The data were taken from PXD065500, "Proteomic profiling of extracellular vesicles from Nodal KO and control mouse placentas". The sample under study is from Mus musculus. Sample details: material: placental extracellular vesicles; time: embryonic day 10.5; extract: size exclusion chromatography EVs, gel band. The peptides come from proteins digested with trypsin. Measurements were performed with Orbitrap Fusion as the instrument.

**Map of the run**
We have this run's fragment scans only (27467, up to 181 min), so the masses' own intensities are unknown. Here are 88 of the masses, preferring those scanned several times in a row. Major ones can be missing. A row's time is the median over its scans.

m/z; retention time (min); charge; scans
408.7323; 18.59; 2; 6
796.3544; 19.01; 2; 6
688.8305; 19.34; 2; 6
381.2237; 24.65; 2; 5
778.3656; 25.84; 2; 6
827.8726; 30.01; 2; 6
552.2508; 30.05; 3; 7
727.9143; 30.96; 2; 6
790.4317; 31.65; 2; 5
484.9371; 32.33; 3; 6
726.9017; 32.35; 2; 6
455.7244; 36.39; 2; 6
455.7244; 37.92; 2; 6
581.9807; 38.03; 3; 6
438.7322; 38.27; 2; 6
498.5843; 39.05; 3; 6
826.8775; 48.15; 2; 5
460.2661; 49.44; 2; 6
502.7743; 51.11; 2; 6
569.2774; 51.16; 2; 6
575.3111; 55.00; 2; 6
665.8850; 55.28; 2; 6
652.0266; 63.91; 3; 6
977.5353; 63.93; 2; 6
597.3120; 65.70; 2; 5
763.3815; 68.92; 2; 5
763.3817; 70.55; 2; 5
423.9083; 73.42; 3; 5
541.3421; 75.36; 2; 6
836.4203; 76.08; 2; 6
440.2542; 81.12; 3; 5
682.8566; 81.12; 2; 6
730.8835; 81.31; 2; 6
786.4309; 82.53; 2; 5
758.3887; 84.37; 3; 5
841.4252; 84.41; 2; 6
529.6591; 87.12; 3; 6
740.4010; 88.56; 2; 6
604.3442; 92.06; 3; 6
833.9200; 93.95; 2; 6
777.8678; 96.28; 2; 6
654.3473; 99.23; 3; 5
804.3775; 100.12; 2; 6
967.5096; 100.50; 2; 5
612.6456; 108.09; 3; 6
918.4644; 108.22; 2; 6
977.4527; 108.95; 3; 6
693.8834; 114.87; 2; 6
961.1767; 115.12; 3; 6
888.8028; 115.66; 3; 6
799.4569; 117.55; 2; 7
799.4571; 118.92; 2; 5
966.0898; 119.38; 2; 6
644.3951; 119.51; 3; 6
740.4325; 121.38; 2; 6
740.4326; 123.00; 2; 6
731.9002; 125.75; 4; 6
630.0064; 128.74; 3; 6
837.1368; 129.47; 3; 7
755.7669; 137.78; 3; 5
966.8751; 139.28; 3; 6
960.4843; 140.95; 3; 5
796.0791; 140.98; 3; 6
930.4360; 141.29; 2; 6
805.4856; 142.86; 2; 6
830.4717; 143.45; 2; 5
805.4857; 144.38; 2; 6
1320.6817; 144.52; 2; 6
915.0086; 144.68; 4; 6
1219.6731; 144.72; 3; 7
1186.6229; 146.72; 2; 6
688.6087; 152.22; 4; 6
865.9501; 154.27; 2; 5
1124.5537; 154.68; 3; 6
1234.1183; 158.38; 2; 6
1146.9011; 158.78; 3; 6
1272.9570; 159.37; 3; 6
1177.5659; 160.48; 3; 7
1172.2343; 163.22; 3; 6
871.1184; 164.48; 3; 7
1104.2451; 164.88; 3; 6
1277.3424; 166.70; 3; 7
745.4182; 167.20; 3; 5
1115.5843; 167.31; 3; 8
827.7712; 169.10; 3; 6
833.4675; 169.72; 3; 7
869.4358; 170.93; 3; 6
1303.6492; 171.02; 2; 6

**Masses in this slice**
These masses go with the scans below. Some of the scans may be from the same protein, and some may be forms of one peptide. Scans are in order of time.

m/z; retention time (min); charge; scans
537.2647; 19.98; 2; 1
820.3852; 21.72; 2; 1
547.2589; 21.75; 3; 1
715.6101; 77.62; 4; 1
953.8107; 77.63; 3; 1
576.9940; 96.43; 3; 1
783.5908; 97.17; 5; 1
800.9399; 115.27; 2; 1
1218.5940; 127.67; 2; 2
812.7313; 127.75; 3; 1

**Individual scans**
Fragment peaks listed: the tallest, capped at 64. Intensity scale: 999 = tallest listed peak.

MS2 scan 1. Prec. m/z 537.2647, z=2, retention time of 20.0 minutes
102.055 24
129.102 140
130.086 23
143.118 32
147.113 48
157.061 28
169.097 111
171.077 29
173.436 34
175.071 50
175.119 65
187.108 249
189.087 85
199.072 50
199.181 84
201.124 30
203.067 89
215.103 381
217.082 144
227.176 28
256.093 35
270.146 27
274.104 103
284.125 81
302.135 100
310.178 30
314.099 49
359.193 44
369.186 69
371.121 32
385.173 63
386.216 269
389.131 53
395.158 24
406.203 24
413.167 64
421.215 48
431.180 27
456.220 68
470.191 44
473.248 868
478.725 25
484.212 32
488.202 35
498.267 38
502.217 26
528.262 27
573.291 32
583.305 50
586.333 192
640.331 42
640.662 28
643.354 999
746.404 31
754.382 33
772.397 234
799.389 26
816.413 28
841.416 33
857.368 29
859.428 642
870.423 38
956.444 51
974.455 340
Matches:
1. VDSEGISPNR | secure, 99%
Source protein: Peroxisomal multifunctional enzyme type 2 (Hsd17b4, P51660)
Ions assigned: 175.119 (y1) | 386.216 (y3) | 473.248 (y4) | 586.333 (y5) | 643.354 (y6) | 772.397 (y7) | 859.428 (y8) | 974.455 (y9) | 215.103 (b2) | 302.135 (b3) | 431.180 (b4) | 488.202 (b5) | 369.186 (y3-NH3) | 456.220 (y4-NH3) | 754.382 (y7-H2O) | 841.416 (y8-H2O) | 421.215 (y8-H2O 2+) | 956.444 (y9-H2O) | 478.725 (y9-H2O 2+) | 284.125 (b3-H2O) | 413.167 (b4-H2O) | 470.191 (b5-H2O) | 187.108 (a2) | 528.262 (precursor-H2O 2+) | 175.071 (internal DS-CO) | 189.087 (internal SE-CO) | 199.072 (internal SE-H2O) | 201.124 (internal IS) | 203.067 (internal DS) | 217.082 (internal SE) | 256.093 (internal SEG-H2O) | 274.104 (internal SEG) | 389.131 (internal DSEG) | 102.055 (imm. E)

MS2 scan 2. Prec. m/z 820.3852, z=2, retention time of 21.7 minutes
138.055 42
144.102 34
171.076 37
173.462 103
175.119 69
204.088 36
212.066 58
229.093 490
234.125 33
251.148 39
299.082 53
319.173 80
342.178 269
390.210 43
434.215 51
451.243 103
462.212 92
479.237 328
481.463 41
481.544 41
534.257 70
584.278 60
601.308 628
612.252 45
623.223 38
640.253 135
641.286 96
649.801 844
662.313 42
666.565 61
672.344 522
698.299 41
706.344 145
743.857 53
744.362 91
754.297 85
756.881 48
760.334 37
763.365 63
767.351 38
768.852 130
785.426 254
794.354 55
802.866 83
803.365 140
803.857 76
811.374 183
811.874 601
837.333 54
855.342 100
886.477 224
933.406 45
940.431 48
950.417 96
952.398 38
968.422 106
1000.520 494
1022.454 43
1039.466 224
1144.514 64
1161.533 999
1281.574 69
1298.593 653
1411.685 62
Matches:
1. NNIHC[+58.0055]NTIAPNAGSR | probable, 90%
Source protein: Peroxisomal multifunctional enzyme type 2 (Hsd17b4, P51660)
Ions assigned: 175.119 (y1) | 319.173 (y3) | 390.210 (y4) | 601.308 (y6) | 672.344 (y7) | 785.426 (y8) | 886.477 (y9) | 1000.520 (y10) | 1161.533 (y11) | 1298.593 (y12) | 649.801 (y12 2+) | 1411.685 (y13) | 706.344 (y13 2+) | 763.365 (y14 2+) | 229.093 (b2) | 342.178 (b3) | 479.237 (b4) | 640.253 (b5) | 754.297 (b6) | 855.342 (b7) | 968.422 (b8) | 1039.466 (b9) | 584.278 (y6-NH3) | 1144.514 (y11-NH3) | 1281.574 (y12-NH3) | 641.286 (y12-NH3 2+) | 212.066 (b2-NH3) | 462.212 (b4-NH3) | 623.223 (b5-NH3) | 837.333 (b7-H2O) | 950.417 (b8-H2O) | 451.243 (a4) | 612.252 (a5) | 940.431 (a8) | 811.374 (precursor-H2O 2+) | 811.874 (precursor-NH3 2+) | 251.148 (internal IH) | 299.082 (internal HC[+58.0055])

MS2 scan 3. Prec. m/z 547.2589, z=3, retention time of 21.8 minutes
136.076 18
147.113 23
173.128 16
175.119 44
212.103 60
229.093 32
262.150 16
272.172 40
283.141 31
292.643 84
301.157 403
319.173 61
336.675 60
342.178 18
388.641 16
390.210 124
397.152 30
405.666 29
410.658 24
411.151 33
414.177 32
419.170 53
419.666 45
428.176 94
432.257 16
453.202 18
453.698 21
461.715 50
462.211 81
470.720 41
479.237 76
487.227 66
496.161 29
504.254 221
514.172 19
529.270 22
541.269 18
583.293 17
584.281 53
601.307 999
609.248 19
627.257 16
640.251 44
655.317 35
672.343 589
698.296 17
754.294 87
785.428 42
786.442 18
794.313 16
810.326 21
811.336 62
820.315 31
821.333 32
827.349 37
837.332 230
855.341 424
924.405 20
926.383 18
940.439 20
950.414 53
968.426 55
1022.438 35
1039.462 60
The same neutral mass as scan 2, at another charge and at about the same time. Recurring here: scan 2's b8, b9, y1, y3, y4, y6, y7 and y8.
Matches:
1. NNIHC[+58.0055]NTIAPNAGSR | probable, 90%
Source protein: Peroxisomal multifunctional enzyme type 2 (Hsd17b4, P51660)
Ions assigned: 175.119 (y1) | 262.150 (y2) | 319.173 (y3) | 390.210 (y4) | 504.254 (y5) | 601.307 (y6) | 301.157 (y6 2+) | 672.343 (y7) | 336.675 (y7 2+) | 785.428 (y8) | 229.093 (b2) | 342.178 (b3) | 479.237 (b4) | 640.251 (b5) | 754.294 (b6) | 855.341 (b7) | 428.176 (b7 2+) | 968.426 (b8) | 1039.462 (b9) | 487.227 (y5-NH3) | 583.293 (y6-H2O) | 584.281 (y6-NH3) | 292.643 (y6-NH3 2+) | 655.317 (y7-NH3) | 462.211 (b4-NH3) | 837.332 (b7-H2O) | 419.170 (b7-H2O 2+) | 419.666 (b7-NH3 2+) | 950.414 (b8-H2O) | 1022.438 (b9-NH3) | 827.349 (a7) | 940.439 (a8) | 212.103 (internal PN) | 283.141 (internal APN) | 514.172 (internal HC[+58.0055]NT) | 786.442 (y8 iso1)

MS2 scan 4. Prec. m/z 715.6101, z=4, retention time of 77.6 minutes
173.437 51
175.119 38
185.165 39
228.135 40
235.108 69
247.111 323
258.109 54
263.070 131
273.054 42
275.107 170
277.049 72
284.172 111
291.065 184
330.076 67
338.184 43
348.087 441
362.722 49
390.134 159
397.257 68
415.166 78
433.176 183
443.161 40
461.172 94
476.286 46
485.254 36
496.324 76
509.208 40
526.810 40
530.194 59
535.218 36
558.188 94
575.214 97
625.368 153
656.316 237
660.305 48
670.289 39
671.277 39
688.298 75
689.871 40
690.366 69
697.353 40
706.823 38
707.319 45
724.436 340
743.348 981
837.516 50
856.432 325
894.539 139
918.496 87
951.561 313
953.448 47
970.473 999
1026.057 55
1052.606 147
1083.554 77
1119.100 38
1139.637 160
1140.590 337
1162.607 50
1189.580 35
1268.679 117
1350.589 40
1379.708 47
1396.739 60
Matches:
1. IC[+58.0055]DFSNASKPQTIQESTGGIVEVLHK | probable, 90%
Source protein: Peroxisomal multifunctional enzyme type 2 (Hsd17b4, P51660)
Ions assigned: 284.172 (y2) | 397.257 (y3) | 496.324 (y4) | 625.368 (y5) | 724.436 (y6) | 362.722 (y6 2+) | 837.516 (y7) | 894.539 (y8) | 951.561 (y9) | 476.286 (y9 2+) | 1052.606 (y10) | 526.810 (y10 2+) | 1139.637 (y11) | 1268.679 (y12) | 1396.739 (y13) | 918.496 (y17 2+) | 1026.057 (y19 2+) | 275.107 (b2) | 390.134 (b3) | 1350.589 (b12) | 1379.708 (y13-NH3) | 689.871 (y13-H2O 2+) | 690.366 (y13-NH3 2+) | 247.111 (a2) | 228.135 (internal GGI) | 697.353 (internal PQTIQE)

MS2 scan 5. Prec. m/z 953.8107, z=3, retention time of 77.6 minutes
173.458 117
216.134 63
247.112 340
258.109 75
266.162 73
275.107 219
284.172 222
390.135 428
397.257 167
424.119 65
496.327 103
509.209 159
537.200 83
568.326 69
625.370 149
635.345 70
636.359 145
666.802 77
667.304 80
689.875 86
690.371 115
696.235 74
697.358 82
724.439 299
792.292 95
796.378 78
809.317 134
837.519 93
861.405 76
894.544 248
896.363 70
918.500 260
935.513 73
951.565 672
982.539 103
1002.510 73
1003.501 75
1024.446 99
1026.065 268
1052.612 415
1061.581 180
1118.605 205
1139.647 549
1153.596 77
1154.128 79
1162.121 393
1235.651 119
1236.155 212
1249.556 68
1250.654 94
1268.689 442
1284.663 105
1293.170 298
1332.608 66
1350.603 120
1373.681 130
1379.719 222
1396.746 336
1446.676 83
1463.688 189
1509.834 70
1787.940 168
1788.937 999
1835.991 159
The same neutral mass as scan 4, in a different charge state and at about the same time. Recurring here: that scan's y8, y9, y10, y11, y12, y13, y17 2+ and y19 2+.
Matches:
1. IC[+58.0055]DFSNASKPQTIQESTGGIVEVLHK | probable, 90%
Source protein: Peroxisomal multifunctional enzyme type 2 (Hsd17b4, P51660)
Ions assigned: 284.172 (y2) | 397.257 (y3) | 496.327 (y4) | 625.370 (y5) | 724.439 (y6) | 837.519 (y7) | 894.544 (y8) | 951.565 (y9) | 1052.612 (y10) | 1139.647 (y11) | 1268.689 (y12) | 1396.746 (y13) | 1509.834 (y14) | 1835.991 (y17) | 918.500 (y17 2+) | 982.539 (y18 2+) | 1026.065 (y19 2+) | 1061.581 (y20 2+) | 1118.605 (y21 2+) | 1162.121 (y22 2+) | 1235.651 (y23 2+) | 1293.170 (y24 2+) | 1373.681 (y25 2+) | 275.107 (b2) | 390.135 (b3) | 537.200 (b4) | 809.317 (b7) | 1024.446 (b9) | 1249.556 (b11) | 1350.603 (b12) | 1463.688 (b13) | 796.378 (b14 2+) | 266.162 (y2-H2O) | 1379.719 (y13-NH3) | 689.875 (y13-H2O 2+) | 690.371 (y13-NH3 2+) | 1284.663 (y24-NH3 2+) | 792.292 (b7-NH3) | 666.802 (b12-H2O 2+) | 247.112 (a2) | 509.209 (a4) | 216.134 (internal SK) | 258.109 (internal QE) | 424.119 (internal C[+58.0055]DF) | 697.358 (internal PQTIQE) | 667.304 (b12-H2O 2+ iso1) | 1236.155 (y23 2+ iso1)

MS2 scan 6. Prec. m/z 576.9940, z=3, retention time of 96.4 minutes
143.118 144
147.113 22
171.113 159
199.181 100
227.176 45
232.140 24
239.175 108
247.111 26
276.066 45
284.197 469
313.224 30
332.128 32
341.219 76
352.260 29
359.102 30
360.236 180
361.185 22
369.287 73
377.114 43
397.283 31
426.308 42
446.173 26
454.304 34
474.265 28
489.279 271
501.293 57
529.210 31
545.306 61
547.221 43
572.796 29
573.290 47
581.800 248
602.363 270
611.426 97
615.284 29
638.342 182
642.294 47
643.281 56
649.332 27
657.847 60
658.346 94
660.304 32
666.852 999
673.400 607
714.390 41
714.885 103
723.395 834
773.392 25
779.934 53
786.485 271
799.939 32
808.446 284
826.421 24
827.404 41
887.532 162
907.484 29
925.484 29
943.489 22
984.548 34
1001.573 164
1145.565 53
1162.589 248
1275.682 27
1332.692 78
Matches:
1. LGILGLC[+58.0055]NTLAIEGRK | probable, 90%
Source protein: Peroxisomal multifunctional enzyme type 2 (Hsd17b4, P51660)
Ions assigned: 147.113 (y1) | 360.236 (y3) | 489.279 (y4) | 602.363 (y5) | 673.400 (y6) | 786.485 (y7) | 887.532 (y8) | 1001.573 (y9) | 501.293 (y9 2+) | 1162.589 (y10) | 581.800 (y10 2+) | 1275.682 (y11) | 638.342 (y11 2+) | 1332.692 (y12) | 666.852 (y12 2+) | 723.395 (y13 2+) | 779.934 (y14 2+) | 808.446 (y15 2+) | 171.113 (b2) | 284.197 (b3) | 397.283 (b4) | 454.304 (b5) | 943.489 (b9) | 984.548 (y9-NH3) | 1145.565 (y10-NH3) | 572.796 (y10-H2O 2+) | 573.290 (y10-NH3 2+) | 657.847 (y12-H2O 2+) | 658.346 (y12-NH3 2+) | 714.390 (y13-H2O 2+) | 714.885 (y13-NH3 2+) | 799.939 (y15-NH3 2+) | 925.484 (b9-H2O) | 143.118 (a2) | 369.287 (a4) | 426.308 (a5) | 199.181 (internal IL-CO) | 227.176 (internal IL) | 276.066 (internal C[+58.0055]N) | 332.128 (internal GLC[+58.0055]) | 341.219 (internal GILG) | 359.102 (internal C[+58.0055]NT-H2O) | 377.114 (internal C[+58.0055]NT) | 446.173 (internal GLC[+58.0055]N)

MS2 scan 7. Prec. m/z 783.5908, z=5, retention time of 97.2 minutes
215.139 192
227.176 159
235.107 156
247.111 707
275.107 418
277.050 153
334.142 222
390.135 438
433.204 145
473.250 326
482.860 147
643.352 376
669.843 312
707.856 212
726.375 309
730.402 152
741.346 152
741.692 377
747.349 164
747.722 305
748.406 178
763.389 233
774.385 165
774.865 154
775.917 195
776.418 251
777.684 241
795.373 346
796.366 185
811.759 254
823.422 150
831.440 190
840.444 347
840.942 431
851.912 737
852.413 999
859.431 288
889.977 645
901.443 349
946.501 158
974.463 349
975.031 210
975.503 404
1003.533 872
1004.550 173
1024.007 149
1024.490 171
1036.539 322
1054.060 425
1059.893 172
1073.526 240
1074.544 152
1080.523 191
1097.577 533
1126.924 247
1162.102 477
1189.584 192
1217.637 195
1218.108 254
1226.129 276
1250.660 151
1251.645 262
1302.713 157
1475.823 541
Compared with scan 4, this peptide measures about 1054.51 Da heavier. The peaks in common include scan 4's b2 and b3. Shifted by that mass, divided by the ion's charge: that scan's y6 2+ to 889.977 (y16 2+ here), y9 2+ to 1003.533 (y19 2+ here), y10 2+ to 1054.060 (y20 2+ here).
Matches:
1. IC[+58.0055]DFSNASKPQTIQESTGGIVEVLHKVDSEGISPNR | probable, 90%
Source protein: Peroxisomal multifunctional enzyme type 2 (Hsd17b4, P51660)
Ions assigned: 473.250 (y4) | 643.352 (y6) | 859.431 (y8) | 974.463 (y9) | 1073.526 (y10) | 669.843 (y12 2+) | 726.375 (y13 2+) | 775.917 (y14 2+) | 840.444 (y15 2+) | 889.977 (y16 2+) | 946.501 (y17 2+) | 975.031 (y18 2+) | 1003.533 (y19 2+) | 1054.060 (y20 2+) | 1097.577 (y21 2+) | 1162.102 (y22 2+) | 1226.129 (y23 2+) | 275.107 (b2) | 390.135 (b3) | 796.366 (b14 2+) | 831.440 (y15-H2O 2+) | 1217.637 (y23-NH3 2+) | 247.111 (a2) | 215.139 (internal TI) | 235.107 (internal FS) | 277.050 (internal C[+58.0055]D) | 776.418 (y14 2+ iso1) | 840.942 (y15 2+ iso1) | 1074.544 (y10 iso1)

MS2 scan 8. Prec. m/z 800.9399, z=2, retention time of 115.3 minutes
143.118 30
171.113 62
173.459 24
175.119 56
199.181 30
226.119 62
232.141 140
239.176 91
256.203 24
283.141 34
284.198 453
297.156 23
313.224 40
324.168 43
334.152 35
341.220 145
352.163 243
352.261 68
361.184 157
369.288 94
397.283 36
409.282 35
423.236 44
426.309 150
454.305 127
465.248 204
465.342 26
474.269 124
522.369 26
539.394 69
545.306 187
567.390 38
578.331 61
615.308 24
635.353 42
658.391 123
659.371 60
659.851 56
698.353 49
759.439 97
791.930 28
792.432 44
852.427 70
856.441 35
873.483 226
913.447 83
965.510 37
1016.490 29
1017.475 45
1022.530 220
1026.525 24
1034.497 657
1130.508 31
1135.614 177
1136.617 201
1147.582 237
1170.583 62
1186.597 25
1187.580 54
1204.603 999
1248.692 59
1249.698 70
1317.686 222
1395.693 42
Relative to scan 6, this peptide measures about 128.09 Da lighter. Recurring here: that scan's b2, b3, b4 and b5. Moved by the same mass: that scan's y3 to 232.141 (y2 here), y4 to 361.184 (y3 here), y5 to 474.269 (y4 here), y6 to 545.306 (y5 here), y7 to 658.391 (y6 here).
Matches:
1. LGILGLC[+58.0055]NTLAIEGR | probable, 90%
Source protein: Peroxisomal multifunctional enzyme type 2 (Hsd17b4, P51660)
Ions assigned: 175.119 (y1) | 232.141 (y2) | 361.184 (y3) | 474.269 (y4) | 545.306 (y5) | 658.391 (y6) | 759.439 (y7) | 873.483 (y8) | 1034.497 (y9) | 1147.582 (y10) | 1204.603 (y11) | 1317.686 (y12) | 171.113 (b2) | 284.198 (b3) | 397.283 (b4) | 454.305 (b5) | 567.390 (b6) | 1016.490 (y9-H2O) | 1017.475 (y9-NH3) | 1186.597 (y11-H2O) | 1187.580 (y11-NH3) | 143.118 (a2) | 256.203 (a3) | 369.288 (a4) | 426.309 (a5) | 539.394 (a6) | 791.930 (precursor-H2O 2+) | 792.432 (precursor-NH3 2+) | 341.220 (internal GILG)

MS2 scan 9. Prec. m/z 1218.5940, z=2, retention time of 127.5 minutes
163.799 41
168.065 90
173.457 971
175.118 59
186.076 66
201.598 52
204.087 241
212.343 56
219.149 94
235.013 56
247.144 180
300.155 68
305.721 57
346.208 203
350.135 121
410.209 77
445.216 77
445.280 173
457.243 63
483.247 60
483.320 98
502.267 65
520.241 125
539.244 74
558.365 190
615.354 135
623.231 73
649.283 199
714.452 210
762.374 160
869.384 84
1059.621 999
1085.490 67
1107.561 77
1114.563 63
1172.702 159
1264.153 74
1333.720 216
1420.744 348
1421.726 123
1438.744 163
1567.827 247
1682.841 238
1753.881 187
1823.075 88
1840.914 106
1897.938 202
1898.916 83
Matches:
1. FVYEGSADFSC[+58.0055]LPTFGVIVAQK | probable, 90%
Source protein: Peroxisomal multifunctional enzyme type 2 (Hsd17b4, P51660)
Ions assigned: 346.208 (y3) | 445.280 (y4) | 558.365 (y5) | 714.452 (y7) | 1059.621 (y10) | 1172.702 (y11) | 1333.720 (y12) | 1420.744 (y13) | 1567.827 (y14) | 1682.841 (y15) | 1753.881 (y16) | 1840.914 (y17) | 1897.938 (y18) | 247.144 (b2) | 410.209 (b3) | 539.244 (b4) | 219.149 (a2) | 350.135 (internal YEG) | 502.267 (internal PTFGV) | 615.354 (internal PTFGVI) | 1421.726 (y13 iso1) | 1898.916 (y18 iso1)

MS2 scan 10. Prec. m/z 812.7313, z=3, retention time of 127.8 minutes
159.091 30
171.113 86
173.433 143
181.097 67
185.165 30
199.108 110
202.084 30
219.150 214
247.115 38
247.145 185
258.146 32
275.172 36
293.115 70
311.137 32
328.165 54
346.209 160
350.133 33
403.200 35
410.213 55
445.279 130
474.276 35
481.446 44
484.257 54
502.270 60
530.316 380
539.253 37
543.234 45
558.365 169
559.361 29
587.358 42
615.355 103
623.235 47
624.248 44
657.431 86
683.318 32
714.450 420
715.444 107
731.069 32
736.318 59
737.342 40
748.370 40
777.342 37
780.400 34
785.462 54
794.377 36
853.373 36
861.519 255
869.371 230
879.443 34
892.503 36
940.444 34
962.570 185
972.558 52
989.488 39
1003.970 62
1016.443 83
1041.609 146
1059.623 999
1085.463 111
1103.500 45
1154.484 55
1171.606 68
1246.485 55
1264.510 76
The same neutral mass as scan 9, at another charge and at about the same time. The peaks in common include that scan's b2, b3, b4, y3, y4, y5, y7 and y10.
Matches:
1. FVYEGSADFSC[+58.0055]LPTFGVIVAQK | probable, 90%
Source protein: Peroxisomal multifunctional enzyme type 2 (Hsd17b4, P51660)
Ions assigned: 275.172 (y2) | 346.209 (y3) | 445.279 (y4) | 558.365 (y5) | 657.431 (y6) | 714.450 (y7) | 861.519 (y8) | 962.570 (y9) | 1059.623 (y10) | 530.316 (y10 2+) | 247.145 (b2) | 410.213 (b3) | 539.253 (b4) | 869.371 (b8) | 1016.443 (b9) | 258.146 (y2-NH3) | 1041.609 (y10-H2O) | 1085.463 (b10-H2O) | 1246.485 (b11-H2O) | 219.150 (a2) | 171.113 (internal VA) | 181.097 (internal PT-H2O) | 199.108 (internal PT) | 293.115 (internal YE) | 350.133 (internal YEG) | 403.200 (internal PTFG) | 502.270 (internal PTFGV) | 615.355 (internal PTFGVI) | 559.361 (y5 iso1) | 715.444 (y7 iso1)

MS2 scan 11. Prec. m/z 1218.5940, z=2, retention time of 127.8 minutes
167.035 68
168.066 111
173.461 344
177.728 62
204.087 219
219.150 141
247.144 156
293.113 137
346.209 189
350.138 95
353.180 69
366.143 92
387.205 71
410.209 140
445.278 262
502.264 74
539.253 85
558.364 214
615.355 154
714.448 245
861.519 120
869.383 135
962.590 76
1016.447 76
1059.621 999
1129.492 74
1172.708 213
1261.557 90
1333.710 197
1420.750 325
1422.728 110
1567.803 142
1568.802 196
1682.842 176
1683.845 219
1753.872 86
Same precursor as scan 9 and at about the same time. Shared peaks include that scan's y7, y10, y11, y12, y13, y14, y15 and y16.
Matches:
1. FVYEGSADFSC[+58.0055]LPTFGVIVAQK | probable, 90%
Source protein: Peroxisomal multifunctional enzyme type 2 (Hsd17b4, P51660)
Ions assigned: 346.209 (y3) | 445.278 (y4) | 558.364 (y5) | 714.448 (y7) | 861.519 (y8) | 962.590 (y9) | 1059.621 (y10) | 1172.708 (y11) | 1333.710 (y12) | 1420.750 (y13) | 1567.803 (y14) | 1682.842 (y15) | 1753.872 (y16) | 247.144 (b2) | 410.209 (b3) | 539.253 (b4) | 869.383 (b8) | 1016.447 (b9) | 219.150 (a2) | 293.113 (internal YE) | 350.138 (internal YEG) | 502.264 (internal PTFGV) | 615.355 (internal PTFGVI) | 1568.802 (y14 iso1) | 1683.845 (y15 iso1)

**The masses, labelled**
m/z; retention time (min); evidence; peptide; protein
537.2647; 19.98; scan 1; VDSEGISPNR; Hsd17b4
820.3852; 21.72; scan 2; NNIHC[+58.0055]NTIAPNAGSR; Hsd17b4
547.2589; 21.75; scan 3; NNIHC[+58.0055]NTIAPNAGSR; Hsd17b4
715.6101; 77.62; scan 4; IC[+58.0055]DFSNASKPQTIQESTGGIVEVLHK; Hsd17b4
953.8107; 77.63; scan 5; IC[+58.0055]DFSNASKPQTIQESTGGIVEVLHK; Hsd17b4
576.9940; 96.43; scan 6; LGILGLC[+58.0055]NTLAIEGRK; Hsd17b4
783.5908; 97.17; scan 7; IC[+58.0055]DFSNASKPQTIQESTGGIVEVLHKVDSEGISPNR; Hsd17b4
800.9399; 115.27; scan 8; LGILGLC[+58.0055]NTLAIEGR; Hsd17b4
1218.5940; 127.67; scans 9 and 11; FVYEGSADFSC[+58.0055]LPTFGVIVAQK; Hsd17b4
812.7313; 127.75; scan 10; FVYEGSADFSC[+58.0055]LPTFGVIVAQK; Hsd17b4

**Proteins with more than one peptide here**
- Scans 1, 2, 3, 4, 5, 6, 7, 8, 9, 10 and 11: 7 peptides of Peroxisomal multifunctional enzyme type 2 (Hsd17b4, P51660). These scans cover residues 169-199, 276-311 and 362-383 of its 735 residues.